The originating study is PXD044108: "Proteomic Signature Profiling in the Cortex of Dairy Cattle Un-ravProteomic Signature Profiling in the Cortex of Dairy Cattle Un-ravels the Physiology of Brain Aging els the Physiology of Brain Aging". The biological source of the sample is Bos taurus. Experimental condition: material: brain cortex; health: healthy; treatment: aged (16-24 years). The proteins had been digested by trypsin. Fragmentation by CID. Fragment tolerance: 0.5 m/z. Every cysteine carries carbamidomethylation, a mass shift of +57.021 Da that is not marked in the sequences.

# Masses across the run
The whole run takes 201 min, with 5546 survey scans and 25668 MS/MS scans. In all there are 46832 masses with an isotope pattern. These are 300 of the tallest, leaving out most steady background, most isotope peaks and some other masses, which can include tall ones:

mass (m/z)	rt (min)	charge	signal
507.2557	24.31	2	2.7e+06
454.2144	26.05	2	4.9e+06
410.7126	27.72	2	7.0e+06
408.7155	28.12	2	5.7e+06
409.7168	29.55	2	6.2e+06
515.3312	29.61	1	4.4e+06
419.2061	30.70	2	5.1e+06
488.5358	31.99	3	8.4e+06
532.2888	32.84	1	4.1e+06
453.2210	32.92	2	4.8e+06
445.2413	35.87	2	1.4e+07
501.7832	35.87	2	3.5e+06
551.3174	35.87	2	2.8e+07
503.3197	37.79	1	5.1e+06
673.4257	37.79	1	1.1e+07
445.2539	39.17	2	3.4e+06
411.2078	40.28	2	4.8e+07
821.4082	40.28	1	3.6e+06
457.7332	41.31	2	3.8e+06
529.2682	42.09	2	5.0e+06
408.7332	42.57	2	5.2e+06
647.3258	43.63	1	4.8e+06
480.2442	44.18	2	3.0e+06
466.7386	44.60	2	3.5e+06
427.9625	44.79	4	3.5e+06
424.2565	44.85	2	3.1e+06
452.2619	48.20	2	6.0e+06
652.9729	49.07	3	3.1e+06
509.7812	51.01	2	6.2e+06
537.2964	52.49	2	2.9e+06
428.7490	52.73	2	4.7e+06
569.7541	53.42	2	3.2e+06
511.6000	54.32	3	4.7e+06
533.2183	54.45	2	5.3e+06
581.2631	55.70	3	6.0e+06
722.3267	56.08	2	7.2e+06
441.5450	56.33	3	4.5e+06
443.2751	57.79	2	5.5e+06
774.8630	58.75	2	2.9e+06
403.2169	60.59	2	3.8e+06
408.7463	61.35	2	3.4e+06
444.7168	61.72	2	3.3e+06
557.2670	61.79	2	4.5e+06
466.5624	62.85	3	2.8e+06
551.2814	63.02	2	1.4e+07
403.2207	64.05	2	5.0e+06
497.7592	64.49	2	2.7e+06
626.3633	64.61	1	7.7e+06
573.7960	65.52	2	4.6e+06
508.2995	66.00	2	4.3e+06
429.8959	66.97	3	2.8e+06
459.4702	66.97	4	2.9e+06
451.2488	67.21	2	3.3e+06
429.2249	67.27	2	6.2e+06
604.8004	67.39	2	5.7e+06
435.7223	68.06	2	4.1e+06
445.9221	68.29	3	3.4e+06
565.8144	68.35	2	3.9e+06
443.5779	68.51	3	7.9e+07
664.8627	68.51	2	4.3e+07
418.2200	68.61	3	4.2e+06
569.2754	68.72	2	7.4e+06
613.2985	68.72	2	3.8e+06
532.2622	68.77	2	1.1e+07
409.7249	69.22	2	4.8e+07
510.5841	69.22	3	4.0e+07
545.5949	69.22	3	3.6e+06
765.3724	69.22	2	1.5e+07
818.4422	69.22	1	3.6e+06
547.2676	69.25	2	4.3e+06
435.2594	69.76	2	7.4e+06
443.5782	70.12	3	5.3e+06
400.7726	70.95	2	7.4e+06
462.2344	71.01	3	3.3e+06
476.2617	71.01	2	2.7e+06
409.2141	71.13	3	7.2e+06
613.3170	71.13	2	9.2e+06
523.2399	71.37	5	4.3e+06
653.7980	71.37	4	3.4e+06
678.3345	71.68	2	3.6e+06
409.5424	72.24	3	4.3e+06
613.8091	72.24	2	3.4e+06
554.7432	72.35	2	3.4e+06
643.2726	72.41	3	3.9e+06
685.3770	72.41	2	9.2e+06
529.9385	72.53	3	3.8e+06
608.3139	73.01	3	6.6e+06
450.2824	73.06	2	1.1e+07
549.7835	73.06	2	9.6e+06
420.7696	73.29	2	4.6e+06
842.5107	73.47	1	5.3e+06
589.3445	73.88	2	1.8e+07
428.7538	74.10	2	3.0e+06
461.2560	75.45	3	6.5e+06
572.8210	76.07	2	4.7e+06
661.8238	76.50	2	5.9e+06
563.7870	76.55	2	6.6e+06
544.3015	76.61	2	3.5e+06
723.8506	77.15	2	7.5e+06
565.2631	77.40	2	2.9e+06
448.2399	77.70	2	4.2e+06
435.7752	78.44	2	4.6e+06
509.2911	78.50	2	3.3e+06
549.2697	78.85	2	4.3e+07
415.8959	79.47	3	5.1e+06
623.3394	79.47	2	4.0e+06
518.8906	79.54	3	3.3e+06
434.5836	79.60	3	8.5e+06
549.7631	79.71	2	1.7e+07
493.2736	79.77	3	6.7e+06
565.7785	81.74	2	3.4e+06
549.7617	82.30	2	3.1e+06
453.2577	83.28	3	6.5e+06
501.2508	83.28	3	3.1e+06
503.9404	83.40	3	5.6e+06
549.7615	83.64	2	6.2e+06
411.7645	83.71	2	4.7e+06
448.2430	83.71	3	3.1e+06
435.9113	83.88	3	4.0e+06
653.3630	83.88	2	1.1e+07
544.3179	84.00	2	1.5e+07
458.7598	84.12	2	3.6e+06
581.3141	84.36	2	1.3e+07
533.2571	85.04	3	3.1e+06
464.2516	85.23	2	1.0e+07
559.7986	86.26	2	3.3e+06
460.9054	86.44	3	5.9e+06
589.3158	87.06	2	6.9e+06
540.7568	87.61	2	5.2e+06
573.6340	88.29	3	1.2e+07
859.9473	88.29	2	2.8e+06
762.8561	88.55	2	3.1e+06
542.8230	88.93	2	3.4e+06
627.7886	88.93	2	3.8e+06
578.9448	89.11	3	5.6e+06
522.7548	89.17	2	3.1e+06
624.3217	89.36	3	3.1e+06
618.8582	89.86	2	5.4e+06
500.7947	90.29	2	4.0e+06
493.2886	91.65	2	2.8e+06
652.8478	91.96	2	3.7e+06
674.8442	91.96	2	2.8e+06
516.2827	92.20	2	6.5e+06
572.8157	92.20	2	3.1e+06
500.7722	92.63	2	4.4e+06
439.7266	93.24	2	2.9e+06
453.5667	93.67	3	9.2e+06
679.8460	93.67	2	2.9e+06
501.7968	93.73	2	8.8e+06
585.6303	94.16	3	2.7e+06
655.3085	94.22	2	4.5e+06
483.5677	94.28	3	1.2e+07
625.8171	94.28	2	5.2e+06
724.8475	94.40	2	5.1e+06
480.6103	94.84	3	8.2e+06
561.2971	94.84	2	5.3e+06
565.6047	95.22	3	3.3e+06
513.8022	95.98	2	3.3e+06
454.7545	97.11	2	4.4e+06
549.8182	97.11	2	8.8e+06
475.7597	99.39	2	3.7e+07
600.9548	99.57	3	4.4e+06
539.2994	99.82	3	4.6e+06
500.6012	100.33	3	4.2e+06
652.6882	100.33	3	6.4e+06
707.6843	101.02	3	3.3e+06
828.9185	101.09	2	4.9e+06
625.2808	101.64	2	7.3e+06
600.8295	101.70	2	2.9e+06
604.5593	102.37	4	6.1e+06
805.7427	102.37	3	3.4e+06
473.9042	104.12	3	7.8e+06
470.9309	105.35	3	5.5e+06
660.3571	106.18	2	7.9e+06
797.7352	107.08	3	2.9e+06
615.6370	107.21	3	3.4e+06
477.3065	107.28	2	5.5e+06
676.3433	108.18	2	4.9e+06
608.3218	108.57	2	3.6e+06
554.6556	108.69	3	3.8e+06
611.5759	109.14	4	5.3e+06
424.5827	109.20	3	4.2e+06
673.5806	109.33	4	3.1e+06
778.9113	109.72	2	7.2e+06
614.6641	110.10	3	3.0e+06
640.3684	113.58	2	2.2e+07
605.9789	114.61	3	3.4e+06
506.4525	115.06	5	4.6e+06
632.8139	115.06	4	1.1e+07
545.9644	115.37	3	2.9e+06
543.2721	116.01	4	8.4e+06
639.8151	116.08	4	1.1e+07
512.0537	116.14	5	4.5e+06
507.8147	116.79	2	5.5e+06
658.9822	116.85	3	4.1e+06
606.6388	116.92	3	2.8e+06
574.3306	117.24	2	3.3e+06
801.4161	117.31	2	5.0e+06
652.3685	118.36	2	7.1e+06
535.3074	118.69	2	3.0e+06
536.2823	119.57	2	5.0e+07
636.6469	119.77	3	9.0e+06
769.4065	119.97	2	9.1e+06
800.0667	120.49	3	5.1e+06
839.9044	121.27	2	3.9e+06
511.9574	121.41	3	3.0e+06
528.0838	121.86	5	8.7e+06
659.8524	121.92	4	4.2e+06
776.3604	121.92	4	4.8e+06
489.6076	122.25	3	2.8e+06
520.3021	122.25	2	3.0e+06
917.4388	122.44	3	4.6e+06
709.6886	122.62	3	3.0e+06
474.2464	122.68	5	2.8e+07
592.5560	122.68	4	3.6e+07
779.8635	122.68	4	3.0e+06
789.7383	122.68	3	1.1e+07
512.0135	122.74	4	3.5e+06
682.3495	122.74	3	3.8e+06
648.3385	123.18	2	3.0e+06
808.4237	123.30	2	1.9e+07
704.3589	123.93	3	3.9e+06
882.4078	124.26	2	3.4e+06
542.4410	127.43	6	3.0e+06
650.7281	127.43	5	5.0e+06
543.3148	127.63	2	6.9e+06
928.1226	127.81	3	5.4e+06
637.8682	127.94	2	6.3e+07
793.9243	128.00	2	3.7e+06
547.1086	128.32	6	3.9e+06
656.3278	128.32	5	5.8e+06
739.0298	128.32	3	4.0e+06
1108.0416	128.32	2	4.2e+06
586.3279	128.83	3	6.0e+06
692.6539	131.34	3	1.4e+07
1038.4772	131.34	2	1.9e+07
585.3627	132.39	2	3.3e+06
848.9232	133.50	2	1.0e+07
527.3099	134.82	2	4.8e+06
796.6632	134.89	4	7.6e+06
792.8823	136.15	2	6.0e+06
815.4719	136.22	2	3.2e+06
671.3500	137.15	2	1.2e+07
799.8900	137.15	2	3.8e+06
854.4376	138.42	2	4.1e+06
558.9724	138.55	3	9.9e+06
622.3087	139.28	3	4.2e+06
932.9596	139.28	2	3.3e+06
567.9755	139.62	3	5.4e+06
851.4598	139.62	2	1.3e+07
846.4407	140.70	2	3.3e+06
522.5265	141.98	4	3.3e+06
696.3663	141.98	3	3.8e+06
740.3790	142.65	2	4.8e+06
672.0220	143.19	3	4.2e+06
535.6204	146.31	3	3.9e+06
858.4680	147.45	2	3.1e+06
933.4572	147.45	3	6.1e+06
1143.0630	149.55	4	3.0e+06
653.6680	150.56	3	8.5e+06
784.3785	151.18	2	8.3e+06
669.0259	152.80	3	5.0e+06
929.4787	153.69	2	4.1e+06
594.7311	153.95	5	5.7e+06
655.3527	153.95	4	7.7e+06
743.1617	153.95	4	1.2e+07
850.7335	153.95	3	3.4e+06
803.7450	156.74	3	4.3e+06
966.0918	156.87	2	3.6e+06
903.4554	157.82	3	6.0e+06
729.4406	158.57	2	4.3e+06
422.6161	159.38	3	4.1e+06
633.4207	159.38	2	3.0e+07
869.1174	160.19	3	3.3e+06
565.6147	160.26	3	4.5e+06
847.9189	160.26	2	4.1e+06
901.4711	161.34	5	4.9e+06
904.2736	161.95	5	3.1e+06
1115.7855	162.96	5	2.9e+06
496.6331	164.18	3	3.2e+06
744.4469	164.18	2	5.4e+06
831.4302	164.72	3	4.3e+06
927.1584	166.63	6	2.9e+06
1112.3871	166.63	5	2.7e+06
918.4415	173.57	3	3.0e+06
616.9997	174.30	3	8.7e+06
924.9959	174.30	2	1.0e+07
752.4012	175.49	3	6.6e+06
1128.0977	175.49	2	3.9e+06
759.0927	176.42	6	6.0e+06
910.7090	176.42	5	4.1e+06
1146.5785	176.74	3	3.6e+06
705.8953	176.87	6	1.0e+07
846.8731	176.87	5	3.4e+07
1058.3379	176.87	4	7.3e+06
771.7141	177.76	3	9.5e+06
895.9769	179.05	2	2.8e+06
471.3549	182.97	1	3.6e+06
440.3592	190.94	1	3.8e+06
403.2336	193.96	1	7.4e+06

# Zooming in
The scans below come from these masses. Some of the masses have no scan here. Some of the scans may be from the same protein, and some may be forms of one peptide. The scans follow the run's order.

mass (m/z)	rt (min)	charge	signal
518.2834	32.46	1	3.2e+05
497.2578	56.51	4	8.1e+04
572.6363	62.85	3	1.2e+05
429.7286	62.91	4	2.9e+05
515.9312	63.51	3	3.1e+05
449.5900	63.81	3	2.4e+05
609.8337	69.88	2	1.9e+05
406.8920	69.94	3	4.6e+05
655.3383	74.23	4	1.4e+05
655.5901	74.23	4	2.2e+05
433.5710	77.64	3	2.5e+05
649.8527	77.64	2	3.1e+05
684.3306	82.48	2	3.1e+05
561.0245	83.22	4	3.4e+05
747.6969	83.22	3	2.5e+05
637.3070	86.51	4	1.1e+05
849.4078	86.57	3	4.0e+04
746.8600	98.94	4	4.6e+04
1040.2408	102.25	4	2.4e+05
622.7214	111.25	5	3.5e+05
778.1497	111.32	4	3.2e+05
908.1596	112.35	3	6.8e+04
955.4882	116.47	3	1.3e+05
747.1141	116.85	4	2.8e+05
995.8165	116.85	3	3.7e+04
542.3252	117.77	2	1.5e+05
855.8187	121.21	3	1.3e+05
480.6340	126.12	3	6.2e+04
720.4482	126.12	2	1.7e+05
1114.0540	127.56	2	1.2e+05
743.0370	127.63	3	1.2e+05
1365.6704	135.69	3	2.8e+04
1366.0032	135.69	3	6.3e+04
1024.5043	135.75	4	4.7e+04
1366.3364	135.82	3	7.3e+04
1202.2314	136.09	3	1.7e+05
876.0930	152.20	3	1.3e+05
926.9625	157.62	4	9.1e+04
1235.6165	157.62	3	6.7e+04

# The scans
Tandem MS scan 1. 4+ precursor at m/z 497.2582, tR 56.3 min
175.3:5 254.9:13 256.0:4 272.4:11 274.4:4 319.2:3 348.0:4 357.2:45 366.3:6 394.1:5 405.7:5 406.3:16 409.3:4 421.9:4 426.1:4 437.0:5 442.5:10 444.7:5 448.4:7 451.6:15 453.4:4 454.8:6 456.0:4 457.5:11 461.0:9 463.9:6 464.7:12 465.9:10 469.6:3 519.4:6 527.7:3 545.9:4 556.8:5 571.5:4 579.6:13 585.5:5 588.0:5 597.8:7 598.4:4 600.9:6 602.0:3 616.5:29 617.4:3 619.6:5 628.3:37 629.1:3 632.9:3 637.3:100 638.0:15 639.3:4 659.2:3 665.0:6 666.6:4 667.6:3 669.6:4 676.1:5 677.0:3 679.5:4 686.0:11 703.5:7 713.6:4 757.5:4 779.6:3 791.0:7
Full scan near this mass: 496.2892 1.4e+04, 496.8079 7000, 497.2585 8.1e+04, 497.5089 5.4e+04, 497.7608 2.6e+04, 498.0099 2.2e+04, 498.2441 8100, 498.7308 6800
Top hit: VKDEVSAEKEASPPISGDK
Certainty: confident, 99%
Close rivals: -
Fragment ions:
y3: 319.2
y7^2: 357.2
y4: 406.3
y5: 519.4
b5: 571.5
y6: 616.5
y6 13C: 617.4
b12-H2O^2: 628.3
b12^2: 637.3
b13^2: 686.0

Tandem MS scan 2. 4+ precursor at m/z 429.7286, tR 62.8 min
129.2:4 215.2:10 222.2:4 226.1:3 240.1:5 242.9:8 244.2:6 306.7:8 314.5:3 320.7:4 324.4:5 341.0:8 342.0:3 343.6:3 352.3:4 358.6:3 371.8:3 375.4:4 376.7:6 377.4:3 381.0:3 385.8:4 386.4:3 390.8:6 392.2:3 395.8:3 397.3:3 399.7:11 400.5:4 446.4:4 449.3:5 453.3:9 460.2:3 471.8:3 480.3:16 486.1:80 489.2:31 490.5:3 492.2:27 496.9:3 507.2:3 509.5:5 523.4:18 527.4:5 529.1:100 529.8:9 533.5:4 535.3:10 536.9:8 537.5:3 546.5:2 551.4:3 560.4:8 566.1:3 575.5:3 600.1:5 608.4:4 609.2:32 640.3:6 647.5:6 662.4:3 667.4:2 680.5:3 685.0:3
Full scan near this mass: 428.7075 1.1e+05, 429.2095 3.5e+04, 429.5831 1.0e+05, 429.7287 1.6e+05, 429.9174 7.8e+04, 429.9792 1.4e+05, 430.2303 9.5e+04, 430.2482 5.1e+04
Top hit: LEEKPTISDKEAMPK
Certainty: confident, 99%
Close rivals: -
Fragment ions:
a2: 215.2
b2: 242.9
y2: 244.2
y4: 446.4
y8^2: 453.3
y13^3: 492.2
y14^3: 535.3
y11^2: 609.2

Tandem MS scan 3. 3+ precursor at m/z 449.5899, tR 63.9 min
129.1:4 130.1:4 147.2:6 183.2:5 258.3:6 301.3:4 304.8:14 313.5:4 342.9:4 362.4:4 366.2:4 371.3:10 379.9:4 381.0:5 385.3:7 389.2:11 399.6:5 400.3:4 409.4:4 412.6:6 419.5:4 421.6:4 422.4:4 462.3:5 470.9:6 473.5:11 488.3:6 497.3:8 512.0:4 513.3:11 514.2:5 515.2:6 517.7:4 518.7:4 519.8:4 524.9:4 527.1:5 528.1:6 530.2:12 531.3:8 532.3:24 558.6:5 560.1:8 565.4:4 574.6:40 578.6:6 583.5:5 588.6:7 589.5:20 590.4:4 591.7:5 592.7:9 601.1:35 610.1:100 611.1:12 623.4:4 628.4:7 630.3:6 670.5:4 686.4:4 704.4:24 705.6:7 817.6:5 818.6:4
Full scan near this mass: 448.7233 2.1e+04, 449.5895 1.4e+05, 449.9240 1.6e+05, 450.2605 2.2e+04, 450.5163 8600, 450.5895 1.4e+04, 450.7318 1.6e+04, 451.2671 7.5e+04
Top hit: KASDKLDTVLEK
Certainty: confident, 99%
Close rivals: -
Fragment ions:
y1: 147.2
y3: 389.2
y7^2: 409.4
y8^2: 473.5
y4: 488.3
b5-NH3: 513.3
b5-NH3 13C: 514.2
b5: 530.2
y10^2: 574.6
y5: 589.5
y5 13C: 590.4
b11^2: 601.1
y11^2: 610.1
y6: 704.4
y6 13C: 705.6

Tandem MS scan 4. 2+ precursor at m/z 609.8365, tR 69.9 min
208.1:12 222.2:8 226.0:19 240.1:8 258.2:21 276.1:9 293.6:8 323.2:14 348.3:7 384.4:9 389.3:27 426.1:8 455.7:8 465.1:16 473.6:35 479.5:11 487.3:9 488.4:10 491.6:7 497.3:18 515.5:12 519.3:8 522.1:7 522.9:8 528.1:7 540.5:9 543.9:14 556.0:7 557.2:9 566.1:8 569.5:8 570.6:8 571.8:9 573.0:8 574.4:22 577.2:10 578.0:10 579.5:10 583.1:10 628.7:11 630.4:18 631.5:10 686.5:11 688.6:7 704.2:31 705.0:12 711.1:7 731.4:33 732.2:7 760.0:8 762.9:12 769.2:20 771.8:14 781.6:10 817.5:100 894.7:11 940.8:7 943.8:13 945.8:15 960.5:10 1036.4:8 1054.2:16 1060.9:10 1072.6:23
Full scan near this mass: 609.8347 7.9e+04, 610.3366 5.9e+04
Against scan 3, this peptide measures about 128.09 Da lighter. Shared peaks include scan 3's y3, y4, y6, y8^2 and y10^2.
Top hit: ASDKLDTVLEK
Certainty: confident, 99%
Close rivals: -
Fragment ions:
y2-H2O or b5^2: 258.2
y2: 276.1
y3: 389.3
y8^2: 473.6
y4: 488.4
b5-H2O: 497.3
b5: 515.5
y10^2: 574.4
b6: 630.4
b6 13C: 631.5
y6-H2O: 686.5
y6: 704.2
b7: 731.4
b7 13C: 732.2
y7: 817.5
y8: 945.8
b10: 1072.6

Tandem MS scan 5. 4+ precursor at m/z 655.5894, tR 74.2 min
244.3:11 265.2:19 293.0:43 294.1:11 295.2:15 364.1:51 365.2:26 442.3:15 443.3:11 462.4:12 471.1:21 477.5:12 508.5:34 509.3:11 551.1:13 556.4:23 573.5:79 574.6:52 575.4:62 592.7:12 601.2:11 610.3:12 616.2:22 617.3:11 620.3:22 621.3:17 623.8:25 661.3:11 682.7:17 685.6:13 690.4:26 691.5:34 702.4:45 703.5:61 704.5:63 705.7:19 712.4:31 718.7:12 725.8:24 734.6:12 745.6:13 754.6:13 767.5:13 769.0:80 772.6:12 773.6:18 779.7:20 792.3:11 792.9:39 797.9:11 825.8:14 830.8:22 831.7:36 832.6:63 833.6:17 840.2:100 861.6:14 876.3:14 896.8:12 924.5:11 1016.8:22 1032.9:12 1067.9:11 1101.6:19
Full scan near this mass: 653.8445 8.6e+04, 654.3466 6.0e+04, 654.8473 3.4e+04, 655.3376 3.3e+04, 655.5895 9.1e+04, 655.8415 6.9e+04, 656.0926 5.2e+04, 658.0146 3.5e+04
Top hit: VEEPQKDQPDKIAEAPASEAVAAPK at M+1
Certainty: tentative, 60%
Close rivals: VEEPQ(+0.98)KDQPDKIAEAPASEAVAAPK - doubtful, 20%
Deamidation and a 13C precursor both add about 1 Da.
Fragment ions (top candidate):
y2: 244.3
y6: 556.4
b12^2: 704.5
b20^3: 712.4
b22^3: 769.0
y8: 772.6
b15^2: 840.2
b20^2: 1067.9

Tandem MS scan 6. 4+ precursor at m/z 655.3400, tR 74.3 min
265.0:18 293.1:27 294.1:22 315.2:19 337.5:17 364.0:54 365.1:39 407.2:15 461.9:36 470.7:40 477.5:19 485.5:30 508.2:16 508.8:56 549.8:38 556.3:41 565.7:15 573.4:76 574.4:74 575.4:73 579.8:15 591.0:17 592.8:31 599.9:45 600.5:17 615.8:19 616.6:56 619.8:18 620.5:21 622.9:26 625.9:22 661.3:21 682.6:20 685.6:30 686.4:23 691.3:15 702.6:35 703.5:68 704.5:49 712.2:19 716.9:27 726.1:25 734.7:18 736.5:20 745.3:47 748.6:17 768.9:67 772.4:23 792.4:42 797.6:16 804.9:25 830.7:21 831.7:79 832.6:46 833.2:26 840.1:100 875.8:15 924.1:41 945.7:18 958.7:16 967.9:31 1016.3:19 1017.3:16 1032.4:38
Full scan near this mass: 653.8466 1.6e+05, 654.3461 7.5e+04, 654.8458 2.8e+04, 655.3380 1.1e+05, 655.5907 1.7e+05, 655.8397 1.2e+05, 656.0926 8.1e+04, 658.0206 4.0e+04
Top hit: VEEPQKDQPDKIAEAPASEAVAAPK
Certainty: confident, 99%
Close rivals: -
Fragment ions:
y3: 315.2
y5: 485.5
y6: 556.3
b17^3: 616.6
y7: 685.6
b20^3: 712.2
b21^3: 745.3
b22^3: 768.9
y8: 772.4
y23^3: 797.6
y17^2: 833.2
b15^2: 840.1
b17^2: 924.1
b18-H2O^2: 958.7
b18^2: 967.9
b19^2: 1032.4

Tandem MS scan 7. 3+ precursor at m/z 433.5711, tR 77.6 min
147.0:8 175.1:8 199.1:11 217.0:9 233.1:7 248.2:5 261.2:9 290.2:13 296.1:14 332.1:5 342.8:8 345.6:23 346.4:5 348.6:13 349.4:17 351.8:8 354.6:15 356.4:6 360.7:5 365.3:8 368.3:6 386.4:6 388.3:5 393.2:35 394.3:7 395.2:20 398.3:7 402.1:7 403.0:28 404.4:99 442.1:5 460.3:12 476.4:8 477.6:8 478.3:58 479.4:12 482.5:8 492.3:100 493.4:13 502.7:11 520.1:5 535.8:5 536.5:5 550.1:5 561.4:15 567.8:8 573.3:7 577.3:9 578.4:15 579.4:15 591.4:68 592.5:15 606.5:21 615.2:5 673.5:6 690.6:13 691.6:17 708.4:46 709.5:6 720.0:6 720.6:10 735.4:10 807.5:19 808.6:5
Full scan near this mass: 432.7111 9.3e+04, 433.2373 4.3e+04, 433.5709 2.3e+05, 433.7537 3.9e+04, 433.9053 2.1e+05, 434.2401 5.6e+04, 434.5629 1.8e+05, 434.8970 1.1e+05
Top hit: HAALVSELETTK
Certainty: confident, 99%
Close rivals: -
Fragment ions:
y3^2: 175.1
y2: 248.2
b6^2: 290.2
y3: 349.4
b7^2: 354.6
y6^2: 360.7
b4: 393.2
b4 13C: 394.3
y7^2: 404.4
y4: 478.3
y4 13C: 479.4
b5: 492.3
b5 13C: 493.4
b11-H2O^2: 567.8
y5: 591.4
y5 13C: 592.5
b7: 708.4
b7 13C: 709.5
y7: 807.5
y7 13C: 808.6

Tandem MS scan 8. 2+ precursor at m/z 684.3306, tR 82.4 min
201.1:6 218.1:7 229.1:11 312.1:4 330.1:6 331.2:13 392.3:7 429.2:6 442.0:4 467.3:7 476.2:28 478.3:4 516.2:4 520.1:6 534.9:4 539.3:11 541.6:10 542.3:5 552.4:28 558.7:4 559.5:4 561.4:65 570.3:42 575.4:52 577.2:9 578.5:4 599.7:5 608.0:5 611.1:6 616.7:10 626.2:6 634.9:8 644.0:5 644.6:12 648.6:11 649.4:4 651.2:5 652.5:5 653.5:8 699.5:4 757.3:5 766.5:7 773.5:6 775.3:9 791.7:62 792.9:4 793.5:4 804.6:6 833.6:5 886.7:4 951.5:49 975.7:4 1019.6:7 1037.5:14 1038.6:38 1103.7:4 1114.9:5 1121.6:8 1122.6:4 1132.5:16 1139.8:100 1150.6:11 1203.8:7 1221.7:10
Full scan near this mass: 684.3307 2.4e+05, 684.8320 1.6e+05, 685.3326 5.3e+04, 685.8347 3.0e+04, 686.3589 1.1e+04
Top hit: VETSCESPFLAK
Certainty: confident, 99%
Close rivals: -
Fragment ions:
y2: 218.1
b2: 229.1
b3: 330.1
y3: 331.2
y8^2: 476.2
y4: 478.3
y9^2: 520.1
y10-H2O^2: 561.4
y10^2: 570.3
y5: 575.4
b5: 577.2
y11^2: 634.9
y7-H2O: 773.5
b7-H2O: 775.3
y7: 791.7
b7: 793.5
y8: 951.5
b9-H2O: 1019.6
b9: 1037.5
y9: 1038.6
y10-H2O: 1121.6
b10-H2O: 1132.5
y10: 1139.8
b10: 1150.6
b11: 1221.7

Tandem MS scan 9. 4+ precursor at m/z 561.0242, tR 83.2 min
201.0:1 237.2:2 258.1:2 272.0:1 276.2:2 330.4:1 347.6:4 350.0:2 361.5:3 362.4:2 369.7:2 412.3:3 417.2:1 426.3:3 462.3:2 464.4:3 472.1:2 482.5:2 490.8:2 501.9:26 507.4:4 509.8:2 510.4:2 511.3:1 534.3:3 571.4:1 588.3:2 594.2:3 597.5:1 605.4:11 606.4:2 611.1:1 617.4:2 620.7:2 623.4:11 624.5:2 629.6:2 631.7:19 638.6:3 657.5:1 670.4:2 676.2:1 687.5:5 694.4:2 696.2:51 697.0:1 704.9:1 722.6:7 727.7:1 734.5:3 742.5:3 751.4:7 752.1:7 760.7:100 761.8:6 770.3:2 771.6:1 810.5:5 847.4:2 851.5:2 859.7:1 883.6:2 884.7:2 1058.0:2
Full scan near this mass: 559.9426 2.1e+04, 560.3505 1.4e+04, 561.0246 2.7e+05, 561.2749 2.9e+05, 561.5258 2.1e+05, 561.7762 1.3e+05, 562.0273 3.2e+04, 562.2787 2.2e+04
Top hit: DAHVSIVEECVPEKVSGEEK
Certainty: fairly confident, 90%
Close rivals: -
Fragment ions:
y2-H2O: 258.1
b8^2: 426.3
y9^2: 501.9
b5: 510.4
b6-H2O: 605.4
b6-H2O 13C: 606.4
b6: 623.4
b6 13C: 624.5
y11^2: 631.7
y12^2: 696.2
y13^2: 760.7
b8: 851.5

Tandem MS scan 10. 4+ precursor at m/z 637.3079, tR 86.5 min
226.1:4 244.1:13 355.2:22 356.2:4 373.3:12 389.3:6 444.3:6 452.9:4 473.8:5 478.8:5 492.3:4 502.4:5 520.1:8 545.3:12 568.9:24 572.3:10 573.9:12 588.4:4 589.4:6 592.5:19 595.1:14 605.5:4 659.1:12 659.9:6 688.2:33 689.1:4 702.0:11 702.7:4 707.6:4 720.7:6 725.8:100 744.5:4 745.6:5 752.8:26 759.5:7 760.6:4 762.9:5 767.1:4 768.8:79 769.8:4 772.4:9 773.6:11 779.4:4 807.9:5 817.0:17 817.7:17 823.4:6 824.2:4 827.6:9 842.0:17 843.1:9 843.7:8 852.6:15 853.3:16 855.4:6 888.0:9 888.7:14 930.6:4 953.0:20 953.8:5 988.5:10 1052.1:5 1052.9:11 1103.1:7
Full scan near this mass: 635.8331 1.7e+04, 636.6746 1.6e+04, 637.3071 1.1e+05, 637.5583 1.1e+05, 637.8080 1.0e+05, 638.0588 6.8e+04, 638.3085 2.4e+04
Top hit: RPSPHAEEELEVEEAAEAQAEPK
Certainty: confident, 99%
Close rivals: -
Fragment ions:
y2: 244.1
y3-H2O: 355.2
y3: 373.3
y4: 444.3
b15^3: 568.9
y5: 572.3
b10^2: 573.9
b16^3: 592.5
b18^3: 659.1
b12^2: 688.2
b19^3: 702.0
b20^3: 725.8
b13^2: 752.8
b21^3: 768.8
y7: 772.4
b14^2: 817.0
b15^2: 852.6
b16^2: 888.0
b19^2: 1052.1

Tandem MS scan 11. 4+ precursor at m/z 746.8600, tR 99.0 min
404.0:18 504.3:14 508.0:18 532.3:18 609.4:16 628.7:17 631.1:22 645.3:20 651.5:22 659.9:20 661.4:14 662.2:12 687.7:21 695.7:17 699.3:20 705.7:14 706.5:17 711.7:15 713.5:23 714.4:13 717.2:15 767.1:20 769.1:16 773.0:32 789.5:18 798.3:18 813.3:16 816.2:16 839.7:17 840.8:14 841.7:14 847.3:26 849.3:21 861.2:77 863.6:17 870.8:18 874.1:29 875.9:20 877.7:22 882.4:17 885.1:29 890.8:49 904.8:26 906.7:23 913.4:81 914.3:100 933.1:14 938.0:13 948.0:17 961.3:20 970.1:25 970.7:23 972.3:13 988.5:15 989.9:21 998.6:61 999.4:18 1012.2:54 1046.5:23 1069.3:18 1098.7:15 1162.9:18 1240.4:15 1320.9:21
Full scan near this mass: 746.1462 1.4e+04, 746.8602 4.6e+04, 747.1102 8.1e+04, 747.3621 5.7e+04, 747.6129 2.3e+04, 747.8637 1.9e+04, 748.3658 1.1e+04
Top hit: EHAKETEEAGDEVETLGLGVTQEQASAR
Certainty: fairly confident, 90%
Close rivals: -
Fragment ions:
y7: 789.5
b24^3: 861.2
b16^2 or b25^3: 885.1
y8: 890.8
b17^2: 913.4
y9 or b19-H2O^2: 989.9
b19^2: 998.6
b21^2: 1098.7
b22^2: 1162.9

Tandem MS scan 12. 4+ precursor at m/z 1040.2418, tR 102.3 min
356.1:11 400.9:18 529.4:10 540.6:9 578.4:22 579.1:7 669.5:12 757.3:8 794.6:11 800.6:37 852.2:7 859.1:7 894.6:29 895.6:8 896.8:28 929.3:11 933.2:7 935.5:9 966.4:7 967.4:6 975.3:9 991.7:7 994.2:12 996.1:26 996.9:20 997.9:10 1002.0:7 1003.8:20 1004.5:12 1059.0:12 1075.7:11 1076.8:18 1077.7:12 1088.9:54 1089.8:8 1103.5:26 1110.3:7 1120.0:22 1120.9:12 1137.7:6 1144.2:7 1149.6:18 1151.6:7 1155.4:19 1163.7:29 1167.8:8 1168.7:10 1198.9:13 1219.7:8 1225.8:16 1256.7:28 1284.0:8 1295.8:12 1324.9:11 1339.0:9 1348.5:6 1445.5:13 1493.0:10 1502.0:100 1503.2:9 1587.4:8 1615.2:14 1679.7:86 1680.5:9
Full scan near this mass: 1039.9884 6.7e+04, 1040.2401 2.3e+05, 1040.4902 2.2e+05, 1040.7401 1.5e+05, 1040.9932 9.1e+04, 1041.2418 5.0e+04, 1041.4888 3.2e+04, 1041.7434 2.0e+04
Top hit: ALPEEEPQPSAPAQEAGYSTLAQSHPSDLPEEPSSPQER at M+1
Certainty: tentative, 50%
Close rivals: ALPEEEPQPSAPAQ(+0.98)EAGYSTLAQSHPSDLPEEPSSPQER - doubtful, 20%; ALPEEEPQPSAPAQEAGYSTLAQ(+0.98)SHPSDLPEEPSSPQER - doubtful, 5%
Fragment ions (top candidate):
y7^2: 400.9
y4: 529.4
y10^2: 578.4
b6: 669.5
y7: 800.6
b8: 894.6
b8 13C: 895.6
y8: 929.3
b9: 991.7
y18^2: 996.1
y28^3: 1003.8
y31^3: 1088.9
b22^2: 1120.0
b11: 1149.6
y10: 1155.4
y33^3: 1163.7
y23^2: 1256.7
b25^2: 1295.8
b28^2 or b14: 1445.5
b29-H2O^2: 1493.0
b29^2: 1502.0
b31^2: 1615.2
b32^2: 1679.7

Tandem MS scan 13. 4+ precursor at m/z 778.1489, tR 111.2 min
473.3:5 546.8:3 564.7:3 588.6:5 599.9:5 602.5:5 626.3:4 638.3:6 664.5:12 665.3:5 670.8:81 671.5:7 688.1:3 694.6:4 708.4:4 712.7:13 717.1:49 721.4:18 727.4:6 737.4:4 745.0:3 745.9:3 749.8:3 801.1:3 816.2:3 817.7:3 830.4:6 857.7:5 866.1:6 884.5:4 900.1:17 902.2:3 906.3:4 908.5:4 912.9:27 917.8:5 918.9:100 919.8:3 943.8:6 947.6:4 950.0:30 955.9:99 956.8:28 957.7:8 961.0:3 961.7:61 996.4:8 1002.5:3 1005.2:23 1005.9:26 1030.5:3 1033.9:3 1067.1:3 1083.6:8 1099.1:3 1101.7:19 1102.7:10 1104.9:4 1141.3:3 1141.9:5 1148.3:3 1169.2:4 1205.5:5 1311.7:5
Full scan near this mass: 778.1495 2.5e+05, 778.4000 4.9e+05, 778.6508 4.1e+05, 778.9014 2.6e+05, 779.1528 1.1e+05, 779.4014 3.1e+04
Top hit: DIQGTEEEKAPPTLFGHTLGASLEDTKPK
Certainty: confident, 99%
Close rivals: -
Fragment ions:
y4: 473.3
y19-H2O^3: 664.5
y19^3: 670.8
y6: 717.1
y14^2: 727.4
y15^2: 801.1
y7: 830.4
b8: 902.2
y26^3: 918.9
y19-NH3^2 or y19-H2O^2: 996.4
y19^2: 1005.2
b9: 1030.5
b10-H2O: 1083.6
y22^2: 1169.2

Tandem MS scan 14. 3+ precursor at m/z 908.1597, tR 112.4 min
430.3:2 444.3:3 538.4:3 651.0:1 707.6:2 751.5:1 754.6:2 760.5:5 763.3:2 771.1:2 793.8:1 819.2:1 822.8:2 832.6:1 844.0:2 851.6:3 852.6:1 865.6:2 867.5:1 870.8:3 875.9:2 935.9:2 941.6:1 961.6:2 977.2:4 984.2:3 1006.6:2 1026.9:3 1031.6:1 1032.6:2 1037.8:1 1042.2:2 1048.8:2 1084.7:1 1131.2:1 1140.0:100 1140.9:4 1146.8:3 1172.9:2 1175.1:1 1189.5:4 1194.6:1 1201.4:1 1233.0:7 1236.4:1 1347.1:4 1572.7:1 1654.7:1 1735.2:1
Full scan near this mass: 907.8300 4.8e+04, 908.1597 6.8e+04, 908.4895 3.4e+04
Top hit: GLSSVPEVAEVEPSKKAEPELDLAVK at M+1
Certainty: fairly confident, 90%
Close rivals: -
Fragment ions:
b5: 444.3
y18^2: 977.2
y19^2: 1026.9
y21^2: 1140.0
b22^2: 1146.8
y22^2: 1189.5
y23^2: 1233.0

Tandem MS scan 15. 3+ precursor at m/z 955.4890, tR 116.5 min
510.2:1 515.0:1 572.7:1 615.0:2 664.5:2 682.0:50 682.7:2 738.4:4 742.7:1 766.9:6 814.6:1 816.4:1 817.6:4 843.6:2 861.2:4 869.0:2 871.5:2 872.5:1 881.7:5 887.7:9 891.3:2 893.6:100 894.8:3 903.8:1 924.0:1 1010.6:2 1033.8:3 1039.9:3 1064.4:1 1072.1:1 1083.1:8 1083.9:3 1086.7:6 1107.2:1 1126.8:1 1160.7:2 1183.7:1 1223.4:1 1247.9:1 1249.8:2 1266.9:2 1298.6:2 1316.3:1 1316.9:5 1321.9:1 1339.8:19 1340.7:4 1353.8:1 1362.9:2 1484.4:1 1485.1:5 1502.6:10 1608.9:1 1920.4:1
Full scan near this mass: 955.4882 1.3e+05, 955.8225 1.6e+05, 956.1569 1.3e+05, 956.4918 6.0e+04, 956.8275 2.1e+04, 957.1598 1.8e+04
Top hit: SVPSETVVEESSTGLPPVTDEN(+0.98)HIIVK
Certainty: leaning, 75%
Close rivals: -
Fragment ions:
y12^2: 682.0
y13^2: 738.4
y14^2: 766.9
y15^2: 817.6
y25-H2O^3: 887.7
y25^3: 893.6
y19^2: 1033.8
y20^2: 1083.1
y25^2: 1339.8
y12: 1362.9
b15: 1502.6

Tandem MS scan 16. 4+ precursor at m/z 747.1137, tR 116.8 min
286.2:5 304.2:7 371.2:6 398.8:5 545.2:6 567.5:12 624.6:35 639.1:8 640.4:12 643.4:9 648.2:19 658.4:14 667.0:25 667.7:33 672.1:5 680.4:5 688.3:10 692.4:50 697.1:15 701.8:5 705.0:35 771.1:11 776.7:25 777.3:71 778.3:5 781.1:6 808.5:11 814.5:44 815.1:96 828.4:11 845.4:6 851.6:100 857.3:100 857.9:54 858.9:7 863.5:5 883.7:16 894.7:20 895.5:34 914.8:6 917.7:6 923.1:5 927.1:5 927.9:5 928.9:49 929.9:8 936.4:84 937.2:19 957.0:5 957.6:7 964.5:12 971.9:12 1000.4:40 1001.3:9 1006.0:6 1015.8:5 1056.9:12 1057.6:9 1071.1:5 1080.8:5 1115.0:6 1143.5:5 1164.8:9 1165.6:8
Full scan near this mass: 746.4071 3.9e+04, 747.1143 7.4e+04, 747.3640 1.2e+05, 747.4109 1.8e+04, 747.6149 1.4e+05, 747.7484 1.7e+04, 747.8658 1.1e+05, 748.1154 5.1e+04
Top hit: SDTLQITDLGAPGVREEFVETCPGEHK
Certainty: confident, 99%
Close rivals: -
Fragment ions:
b3-H2O: 286.2
b3: 304.2
b5: 545.2
y5: 567.5
y16^3: 624.6
b6-H2O: 640.4
y17^3: 648.2
b6: 658.4
y11^2 or y18^3: 667.0
y19^3: 705.0
y21^3: 776.7
y22^3: 814.5
y7: 828.4
y23^3: 857.3
y25^3: 928.9
y16^2: 936.4
y17^2: 971.9
y18^2: 1000.4
b19-H2O^2: 1006.0
y19^2: 1056.9
y21^2: 1164.8

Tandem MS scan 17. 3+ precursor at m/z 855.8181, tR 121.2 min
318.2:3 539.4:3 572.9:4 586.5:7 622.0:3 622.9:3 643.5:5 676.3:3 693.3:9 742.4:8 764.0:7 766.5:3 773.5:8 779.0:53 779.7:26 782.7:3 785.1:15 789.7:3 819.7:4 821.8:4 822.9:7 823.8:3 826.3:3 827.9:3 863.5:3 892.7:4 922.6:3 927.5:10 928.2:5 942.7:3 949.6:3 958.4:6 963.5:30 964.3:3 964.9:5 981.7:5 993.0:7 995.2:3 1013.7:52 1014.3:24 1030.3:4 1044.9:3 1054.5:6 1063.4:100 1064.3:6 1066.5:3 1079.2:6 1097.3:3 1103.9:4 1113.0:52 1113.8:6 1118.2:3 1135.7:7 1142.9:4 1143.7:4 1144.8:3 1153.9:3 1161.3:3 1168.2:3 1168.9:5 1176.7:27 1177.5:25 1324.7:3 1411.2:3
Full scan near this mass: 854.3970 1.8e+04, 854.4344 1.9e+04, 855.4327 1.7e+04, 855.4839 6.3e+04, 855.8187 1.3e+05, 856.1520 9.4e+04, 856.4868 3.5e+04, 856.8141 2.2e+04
Top hit: IVQVVTAEAVAVLKGEQEKEAQPK at M+1
Certainty: tentative, 45%
Close rivals: IVQVVTAEAVAVLKGEQ(+0.98)EKEAQPK - doubtful, 30%; IVQVVTAEAVAVLKGEQEKEAQ(+0.98)PK - doubtful, 25%
Deamidation and a 13C precursor both add about 1 Da.
Fragment ions (top candidate):
b5: 539.4
y12^2 or b7-H2O: 693.3
y22-H2O^3: 779.0
y22^3: 785.1
y17^2: 927.5
y18^2: 963.5
y19^2: 1013.7
y20^2: 1063.4
b21^2: 1097.3
y21^2: 1113.0
b22^2: 1161.3
y22^2: 1176.7

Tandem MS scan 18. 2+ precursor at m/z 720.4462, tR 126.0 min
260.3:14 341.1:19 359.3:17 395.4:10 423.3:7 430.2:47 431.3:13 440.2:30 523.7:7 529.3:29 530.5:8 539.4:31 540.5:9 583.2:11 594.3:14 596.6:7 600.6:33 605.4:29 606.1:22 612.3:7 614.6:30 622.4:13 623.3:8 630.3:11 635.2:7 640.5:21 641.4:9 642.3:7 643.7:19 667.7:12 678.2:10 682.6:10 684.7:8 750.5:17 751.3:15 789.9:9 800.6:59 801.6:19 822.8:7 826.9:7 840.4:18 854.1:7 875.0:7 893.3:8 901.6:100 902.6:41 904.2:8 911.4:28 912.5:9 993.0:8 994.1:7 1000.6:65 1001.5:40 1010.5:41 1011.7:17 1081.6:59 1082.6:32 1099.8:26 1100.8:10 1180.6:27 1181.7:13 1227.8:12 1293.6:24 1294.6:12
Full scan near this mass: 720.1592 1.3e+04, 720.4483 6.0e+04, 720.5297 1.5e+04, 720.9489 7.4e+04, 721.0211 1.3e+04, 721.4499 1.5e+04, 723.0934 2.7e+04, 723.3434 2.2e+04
Top hit: IVQVVTAEAVAVLK
Certainty: confident, 99%
Close rivals: -
Fragment ions:
y2: 260.3
b3: 341.1
y3: 359.3
b4-NH3: 423.3
y4: 430.2
y4 13C: 431.3
b4: 440.2
y5: 529.3
y5 13C: 530.5
b5: 539.4
b5 13C: 540.5
y6: 600.6
a6: 612.3
y12^2: 614.6
b6-H2O: 622.4
b6: 640.5
b6 13C: 641.4
y8: 800.6
y8 13C: 801.6
b8: 840.4
b9-H2O: 893.3
y9: 901.6
y9 13C: 902.6
b9: 911.4
b9 13C: 912.5
y10: 1000.6
y10 13C: 1001.5
b10: 1010.5
b10 13C: 1011.7
b11: 1081.6
b11 13C: 1082.6
y11: 1099.8
y11 13C: 1100.8
b12: 1180.6
b12 13C: 1181.7
y12: 1227.8
b13: 1293.6
b13 13C: 1294.6

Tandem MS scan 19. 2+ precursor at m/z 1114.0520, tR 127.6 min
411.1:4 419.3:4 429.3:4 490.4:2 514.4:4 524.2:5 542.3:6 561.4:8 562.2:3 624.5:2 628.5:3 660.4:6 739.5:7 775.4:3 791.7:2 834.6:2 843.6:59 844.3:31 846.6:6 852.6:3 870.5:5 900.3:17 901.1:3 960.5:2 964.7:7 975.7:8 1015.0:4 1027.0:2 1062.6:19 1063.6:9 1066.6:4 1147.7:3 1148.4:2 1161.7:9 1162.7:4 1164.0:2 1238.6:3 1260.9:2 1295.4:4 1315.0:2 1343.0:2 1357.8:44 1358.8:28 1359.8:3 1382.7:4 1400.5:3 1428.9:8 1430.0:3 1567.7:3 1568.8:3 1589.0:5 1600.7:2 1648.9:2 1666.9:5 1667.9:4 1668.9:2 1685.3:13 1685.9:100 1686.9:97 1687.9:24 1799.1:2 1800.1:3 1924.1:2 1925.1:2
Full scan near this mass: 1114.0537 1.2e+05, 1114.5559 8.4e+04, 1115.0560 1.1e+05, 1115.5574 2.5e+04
Top hit: LSVEIPCAPVVSEADVAADER
Certainty: confident, 99%
Close rivals: -
Fragment ions:
y3: 419.3
b4: 429.3
y4: 490.4
a5: 514.4
b5: 542.3
y5: 561.4
y5 13C: 562.2
y6: 660.4
y7: 775.4
y16^2: 843.6
y8: 846.6
b8-H2O: 852.6
b8: 870.5
y17^2: 900.3
y18^2: 964.7
y9: 975.7
y10: 1062.6
y10 13C: 1063.6
b10: 1066.6
b11-H2O: 1147.7
y11: 1161.7
y11 13C: 1162.7
y12: 1260.9
y13: 1357.8
y13 13C: 1358.8
y14: 1428.9
y14 13C: 1430.0
y15: 1589.0
b16-H2O: 1648.9
b16: 1666.9
y16: 1685.9
y16 13C: 1686.9
y17: 1799.1
b19: 1924.1
b19 13C: 1925.1

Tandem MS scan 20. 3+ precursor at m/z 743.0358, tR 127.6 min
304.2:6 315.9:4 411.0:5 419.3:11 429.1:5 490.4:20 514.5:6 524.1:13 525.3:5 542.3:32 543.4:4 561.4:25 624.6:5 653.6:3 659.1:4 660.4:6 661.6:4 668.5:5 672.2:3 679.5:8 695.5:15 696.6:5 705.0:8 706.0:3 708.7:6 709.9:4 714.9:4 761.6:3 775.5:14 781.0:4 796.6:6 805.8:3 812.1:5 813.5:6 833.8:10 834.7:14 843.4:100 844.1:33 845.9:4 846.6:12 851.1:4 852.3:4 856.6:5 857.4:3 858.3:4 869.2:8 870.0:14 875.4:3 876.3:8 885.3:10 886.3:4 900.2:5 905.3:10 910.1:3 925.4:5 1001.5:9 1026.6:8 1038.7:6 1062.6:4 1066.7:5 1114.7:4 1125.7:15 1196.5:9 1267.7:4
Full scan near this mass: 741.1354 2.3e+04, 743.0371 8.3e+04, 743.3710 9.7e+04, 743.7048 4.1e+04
Same neutral mass as scan 19, at another charge and at about the same time. Recurring here: that scan's y4, y5, y6, y7, y8, y10, y16^2 and y17^2.
Top hit: LSVEIPCAPVVSEADVAADER
Certainty: confident, 99%
Close rivals: -
Fragment ions:
y2: 304.2
y3: 419.3
y4: 490.4
b5: 542.3
y5: 561.4
y6: 660.4
y13^2: 679.5
y14^2: 714.9
y7: 775.5
b16^2: 833.8
y16^2: 843.4
y8: 846.6
y17^2: 900.2
b18^2: 905.3
y10: 1062.6
b10: 1066.7

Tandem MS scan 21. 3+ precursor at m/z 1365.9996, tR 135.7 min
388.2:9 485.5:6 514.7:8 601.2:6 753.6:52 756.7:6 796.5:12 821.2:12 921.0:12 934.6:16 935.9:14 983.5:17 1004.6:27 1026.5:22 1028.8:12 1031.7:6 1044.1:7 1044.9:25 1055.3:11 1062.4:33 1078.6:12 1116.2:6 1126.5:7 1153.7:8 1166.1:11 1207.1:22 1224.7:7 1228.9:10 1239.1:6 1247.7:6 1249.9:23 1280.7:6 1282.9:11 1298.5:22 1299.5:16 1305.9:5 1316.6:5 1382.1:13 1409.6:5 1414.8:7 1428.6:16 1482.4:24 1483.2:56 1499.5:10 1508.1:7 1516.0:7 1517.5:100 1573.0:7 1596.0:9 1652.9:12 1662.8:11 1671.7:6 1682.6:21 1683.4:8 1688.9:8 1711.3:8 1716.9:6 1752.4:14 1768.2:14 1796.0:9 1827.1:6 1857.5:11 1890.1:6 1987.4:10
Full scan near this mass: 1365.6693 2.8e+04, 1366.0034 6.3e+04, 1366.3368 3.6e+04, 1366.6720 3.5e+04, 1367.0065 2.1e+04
Top hit: ADVQMEFIQPPKEESQETPDISITPSDVTEPLPEAAR at M+1
Certainty: fairly confident, 90%
Close rivals: -
Fragment ions:
y7: 753.6
b7: 821.2
b8: 934.6
y9: 983.5
y19^2: 1004.6
b18^2: 1044.9
y20^2: 1055.3
b9: 1062.4
b21^2: 1207.1
y14: 1483.2
y28^2: 1517.5
y15: 1596.0
b30-H2O^2: 1662.8
b30^2: 1671.7
y16: 1682.6
b32-H2O^2 or b32-NH3^2: 1768.2
y17: 1796.0
b34^2: 1890.1

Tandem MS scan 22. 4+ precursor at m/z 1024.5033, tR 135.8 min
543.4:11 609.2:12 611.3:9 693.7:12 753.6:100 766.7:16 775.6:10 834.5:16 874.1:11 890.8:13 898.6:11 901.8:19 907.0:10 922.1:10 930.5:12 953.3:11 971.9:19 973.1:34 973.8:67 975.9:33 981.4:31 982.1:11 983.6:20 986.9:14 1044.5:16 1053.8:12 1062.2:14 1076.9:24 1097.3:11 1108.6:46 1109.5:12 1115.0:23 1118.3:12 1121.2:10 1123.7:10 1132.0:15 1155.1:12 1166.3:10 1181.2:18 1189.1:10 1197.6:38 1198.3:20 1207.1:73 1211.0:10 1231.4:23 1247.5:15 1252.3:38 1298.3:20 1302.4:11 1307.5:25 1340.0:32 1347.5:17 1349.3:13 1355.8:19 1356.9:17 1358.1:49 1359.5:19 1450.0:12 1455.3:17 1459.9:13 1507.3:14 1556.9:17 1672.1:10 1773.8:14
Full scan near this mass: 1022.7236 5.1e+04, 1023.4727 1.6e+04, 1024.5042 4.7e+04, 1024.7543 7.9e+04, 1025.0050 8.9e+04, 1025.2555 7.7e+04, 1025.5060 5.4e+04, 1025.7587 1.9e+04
Top hit: ADVQMEFIQPPKEESQETPDISITPSDVTEPLPEAAR
Certainty: fairly confident, 90%
Close rivals: -
Fragment ions:
y5: 543.4
y7: 753.6
y17^2: 898.6
y9: 983.6
b18^2 or b9-H2O: 1044.5
y11: 1197.6
b21-H2O^2: 1198.3
b21^2: 1207.1
b23^2: 1307.5
b24^2: 1358.1
b26^2: 1450.0
y27-H2O^2: 1459.9
b27^2: 1507.3
b28^2: 1556.9
b30^2: 1672.1

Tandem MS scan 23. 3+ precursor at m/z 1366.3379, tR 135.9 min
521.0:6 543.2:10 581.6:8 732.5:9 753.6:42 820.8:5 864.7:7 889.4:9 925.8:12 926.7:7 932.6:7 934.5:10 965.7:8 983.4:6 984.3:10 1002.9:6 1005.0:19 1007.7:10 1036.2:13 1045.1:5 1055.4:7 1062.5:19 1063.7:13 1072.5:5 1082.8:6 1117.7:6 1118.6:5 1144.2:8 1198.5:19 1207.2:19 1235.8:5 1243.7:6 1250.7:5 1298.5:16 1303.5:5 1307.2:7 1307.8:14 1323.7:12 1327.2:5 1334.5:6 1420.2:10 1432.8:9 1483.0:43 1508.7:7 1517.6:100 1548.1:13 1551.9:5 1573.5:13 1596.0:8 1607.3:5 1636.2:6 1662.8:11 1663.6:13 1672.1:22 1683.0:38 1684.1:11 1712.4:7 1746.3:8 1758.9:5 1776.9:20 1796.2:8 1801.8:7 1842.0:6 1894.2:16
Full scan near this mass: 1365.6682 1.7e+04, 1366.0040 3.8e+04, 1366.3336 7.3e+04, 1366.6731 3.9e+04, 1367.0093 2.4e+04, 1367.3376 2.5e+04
Top hit: ADVQMEFIQPPKEESQETPDISITPSDVTEPLPEAAR at M+2
Certainty: fairly confident, 90%
Close rivals: -
Fragment ions:
y5: 543.2
y7: 753.6
b8: 934.5
y9-H2O: 965.7
y19^2: 1005.0
y20^2: 1055.4
b9: 1062.5
y10: 1082.8
b21^2: 1207.2
b22^2: 1250.7
b23^2: 1307.2
y26^2: 1420.2
y14: 1483.0
y28^2: 1517.6
b28-H2O^2: 1548.1
y15: 1596.0
b29^2: 1607.3
b30-H2O^2: 1662.8
b30^2: 1672.1
y16: 1683.0
y16 13C: 1684.1
b32^2: 1776.9
y17: 1796.2

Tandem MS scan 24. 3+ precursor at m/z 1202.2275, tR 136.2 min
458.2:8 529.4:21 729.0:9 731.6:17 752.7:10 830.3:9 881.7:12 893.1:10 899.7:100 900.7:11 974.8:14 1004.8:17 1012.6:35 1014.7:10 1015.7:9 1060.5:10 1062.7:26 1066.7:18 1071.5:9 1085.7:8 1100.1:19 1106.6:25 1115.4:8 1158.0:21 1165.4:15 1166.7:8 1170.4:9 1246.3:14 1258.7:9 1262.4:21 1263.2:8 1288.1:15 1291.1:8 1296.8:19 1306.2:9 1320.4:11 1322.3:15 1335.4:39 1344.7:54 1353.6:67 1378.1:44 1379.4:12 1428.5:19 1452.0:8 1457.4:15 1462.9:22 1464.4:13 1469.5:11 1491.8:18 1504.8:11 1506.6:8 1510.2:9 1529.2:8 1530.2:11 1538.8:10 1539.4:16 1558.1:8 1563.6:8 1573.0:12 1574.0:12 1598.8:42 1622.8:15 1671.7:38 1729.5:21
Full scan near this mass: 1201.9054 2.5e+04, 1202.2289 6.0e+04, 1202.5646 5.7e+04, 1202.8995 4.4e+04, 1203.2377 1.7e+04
Top hit: GHDLSPLASDILTN(+0.98)TSGSMDEGDDYLPATTPAVDK
Certainty: tentative, 55%
Close rivals: GHDLSPLASDILTNTSGSMDEGDDYLPATTPAVDK at M+1 - doubtful, 25%
Deamidation and a 13C precursor both add about 1 Da.
Fragment ions (top candidate):
y5: 529.4
y7: 731.6
y9-H2O: 881.7
y9: 899.7
y9 13C: 900.7
y10: 1012.6
y21^2: 1085.7
b11: 1106.6
b23^2: 1158.0
b26-H2O^2: 1344.7
b26^2: 1353.6
y14: 1462.9
b30^2: 1538.8
b32^2: 1622.8

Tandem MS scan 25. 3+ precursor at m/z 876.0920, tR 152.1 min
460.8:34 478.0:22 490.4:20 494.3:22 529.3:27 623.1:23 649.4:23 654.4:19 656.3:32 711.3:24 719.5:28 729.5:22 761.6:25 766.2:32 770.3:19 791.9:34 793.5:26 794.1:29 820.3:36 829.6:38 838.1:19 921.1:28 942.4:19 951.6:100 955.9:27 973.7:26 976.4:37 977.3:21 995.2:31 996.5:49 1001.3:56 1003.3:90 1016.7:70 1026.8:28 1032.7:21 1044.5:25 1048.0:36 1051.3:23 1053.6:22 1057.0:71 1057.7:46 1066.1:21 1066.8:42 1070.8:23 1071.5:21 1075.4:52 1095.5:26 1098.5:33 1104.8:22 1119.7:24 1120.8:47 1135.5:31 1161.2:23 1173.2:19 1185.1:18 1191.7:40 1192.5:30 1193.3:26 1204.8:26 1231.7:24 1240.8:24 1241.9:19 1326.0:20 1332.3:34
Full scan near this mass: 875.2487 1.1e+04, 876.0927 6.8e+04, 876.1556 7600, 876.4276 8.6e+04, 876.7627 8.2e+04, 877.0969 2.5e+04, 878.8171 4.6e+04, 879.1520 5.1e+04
Top hit: QDSFPVSLEQAVTDSAMTTQTLEK
Certainty: fairly confident, 90%
Close rivals: -
Fragment ions:
b4: 478.0
y6: 719.5
y7: 820.3
y8: 951.6
b9: 1003.3
y19^2: 1026.8
y20^2: 1075.4
b21^2: 1119.7
b23-H2O^2: 1231.7
b23^2 or y23-H2O^2: 1240.8

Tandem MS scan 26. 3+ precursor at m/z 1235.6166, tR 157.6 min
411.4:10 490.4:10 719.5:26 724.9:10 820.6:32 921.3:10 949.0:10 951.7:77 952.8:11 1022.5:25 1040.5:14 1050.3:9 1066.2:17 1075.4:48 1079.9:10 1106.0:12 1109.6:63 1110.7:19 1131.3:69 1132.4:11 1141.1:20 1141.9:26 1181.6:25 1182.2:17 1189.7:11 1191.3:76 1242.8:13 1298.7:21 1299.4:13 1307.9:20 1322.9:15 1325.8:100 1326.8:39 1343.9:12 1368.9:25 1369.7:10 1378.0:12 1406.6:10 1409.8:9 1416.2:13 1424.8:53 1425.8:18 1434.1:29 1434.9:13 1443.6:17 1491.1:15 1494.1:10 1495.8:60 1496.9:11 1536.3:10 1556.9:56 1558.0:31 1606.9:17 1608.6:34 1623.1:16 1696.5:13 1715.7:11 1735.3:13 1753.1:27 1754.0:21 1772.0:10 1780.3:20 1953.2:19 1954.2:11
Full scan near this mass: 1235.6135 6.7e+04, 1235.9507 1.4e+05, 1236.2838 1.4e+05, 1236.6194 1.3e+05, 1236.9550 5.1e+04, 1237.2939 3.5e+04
Compared with scan 25, this peptide measures about 1078.57 Da heavier. Recurring here: scan 25's y6, y7 and y20^2. Shifted by that mass: that scan's b4 to 1556.9 (b14 here).
Top hit: GQEPPTDILKQDSFPVSLEQAVTDSAMTTQTLEK
Certainty: confident, 99%
Close rivals: -
Fragment ions:
y4: 490.4
y6: 719.5
y7: 820.6
y8 or b9: 951.7
y9: 1022.5
y20^2: 1075.4
b20^2: 1106.0
y10: 1109.6
y10 13C: 1110.7
y31^3: 1131.3
b21^2: 1141.1
b11-H2O: 1189.7
b24^2: 1298.7
b12: 1322.9
y12: 1325.8
y12 13C: 1326.8
b26-H2O^2 or y25-H2O^2: 1368.9
y25^2 or b26^2: 1378.0
b13: 1409.8
y13: 1424.8
y13 13C: 1425.8
b27^2: 1443.6
y27^2: 1491.1
b28^2: 1494.1
y14: 1495.8
y14 13C: 1496.9
b14: 1556.9
b14 13C: 1558.0
y15-NH3: 1606.9
b30^2: 1608.6
b32^2: 1715.7
b16 or y16: 1753.1
b33^2: 1780.3
b18 or y18: 1953.2

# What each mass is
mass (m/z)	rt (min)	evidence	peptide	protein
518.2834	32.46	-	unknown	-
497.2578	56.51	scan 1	VKDEVSAEKEASPPISGDK	MAP2
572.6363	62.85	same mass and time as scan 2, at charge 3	LEEKPTISDKEAMPK	MAP2
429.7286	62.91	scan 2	LEEKPTISDKEAMPK	MAP2
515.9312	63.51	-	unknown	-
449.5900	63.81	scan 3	KASDKLDTVLEK	MAP2
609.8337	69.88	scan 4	ASDKLDTVLEK	MAP2
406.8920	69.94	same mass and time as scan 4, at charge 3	ASDKLDTVLEK	MAP2
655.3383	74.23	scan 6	VEEPQKDQPDKIAEAPASEAVAAPK	MAP2
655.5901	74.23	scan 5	VEEPQKDQPDKIAEAPASEAVAAPK at M+1 (uncertain)	MAP2, if the peptide is right
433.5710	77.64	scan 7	HAALVSELETTK	MAP2
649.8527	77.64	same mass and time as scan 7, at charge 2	HAALVSELETTK	MAP2
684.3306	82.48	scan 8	VETSCESPFLAK	MAP2
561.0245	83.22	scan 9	DAHVSIVEECVPEKVSGEEK	MAP2
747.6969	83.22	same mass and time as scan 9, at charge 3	DAHVSIVEECVPEKVSGEEK	MAP2
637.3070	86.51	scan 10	RPSPHAEEELEVEEAAEAQAEPK	MAP2
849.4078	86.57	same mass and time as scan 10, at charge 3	RPSPHAEEELEVEEAAEAQAEPK	MAP2
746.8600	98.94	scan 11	EHAKETEEAGDEVETLGLGVTQEQASAR	MAP2
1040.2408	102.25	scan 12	ALPEEEPQPSAPAQEAGYSTLAQSHPSDLPEEPSSPQER at M+1 (uncertain)	MAP2, if the peptide is right
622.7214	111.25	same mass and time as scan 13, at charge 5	DIQGTEEEKAPPTLFGHTLGASLEDTKPK	MAP2
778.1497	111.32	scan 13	DIQGTEEEKAPPTLFGHTLGASLEDTKPK	MAP2
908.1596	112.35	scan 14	GLSSVPEVAEVEPSKKAEPELDLAVK at M+1	MAP2
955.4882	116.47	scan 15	SVPSETVVEESSTGLPPVTDEN(+0.98)HIIVK (uncertain)	MAP2, if the peptide is right
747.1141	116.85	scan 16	SDTLQITDLGAPGVREEFVETCPGEHK	MAP2
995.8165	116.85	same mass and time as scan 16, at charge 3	SDTLQITDLGAPGVREEFVETCPGEHK	MAP2
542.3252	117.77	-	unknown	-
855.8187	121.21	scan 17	IVQVVTAEAVAVLKGEQEKEAQPK at M+1 (uncertain)	MAP2
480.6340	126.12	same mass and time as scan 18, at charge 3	IVQVVTAEAVAVLK	MAP2
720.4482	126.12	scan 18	IVQVVTAEAVAVLK	MAP2
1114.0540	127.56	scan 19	LSVEIPCAPVVSEADVAADER	MAP2
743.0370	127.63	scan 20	LSVEIPCAPVVSEADVAADER	MAP2
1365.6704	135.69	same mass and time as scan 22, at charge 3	ADVQMEFIQPPKEESQETPDISITPSDVTEPLPEAAR	MAP2
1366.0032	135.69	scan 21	ADVQMEFIQPPKEESQETPDISITPSDVTEPLPEAAR at M+1	MAP2
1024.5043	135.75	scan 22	ADVQMEFIQPPKEESQETPDISITPSDVTEPLPEAAR	MAP2
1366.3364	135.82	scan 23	ADVQMEFIQPPKEESQETPDISITPSDVTEPLPEAAR at M+2	MAP2
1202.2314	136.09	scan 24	GHDLSPLASDILTN(+0.98)TSGSMDEGDDYLPATTPAVDK (uncertain)	MAP2, if the peptide is right
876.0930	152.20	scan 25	QDSFPVSLEQAVTDSAMTTQTLEK	MAP2
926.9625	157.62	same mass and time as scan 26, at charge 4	GQEPPTDILKQDSFPVSLEQAVTDSAMTTQTLEK	MAP2
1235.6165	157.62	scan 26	GQEPPTDILKQDSFPVSLEQAVTDSAMTTQTLEK	MAP2

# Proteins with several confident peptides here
- Scans 1, 2, 3, 4, 6, 7, 8, 9, 10, 11, 13, 14, 16, 17, 18, 19, 20, 21, 22, 23, 25 and 26: 19 peptides of Microtubule-associated protein (MAP2, F1MEW3). These scans cover residues 94-117, 359-370, 377-405, 533-577, 609-623, 653-686, 950-961, 1093-1111, 1123-1134, 1143-1170, 1189-1214, 1344-1401, 1427-1453 and 1497-1519 of its 2001 residues. Scans 5, 12, 15 and 24 may belong here too.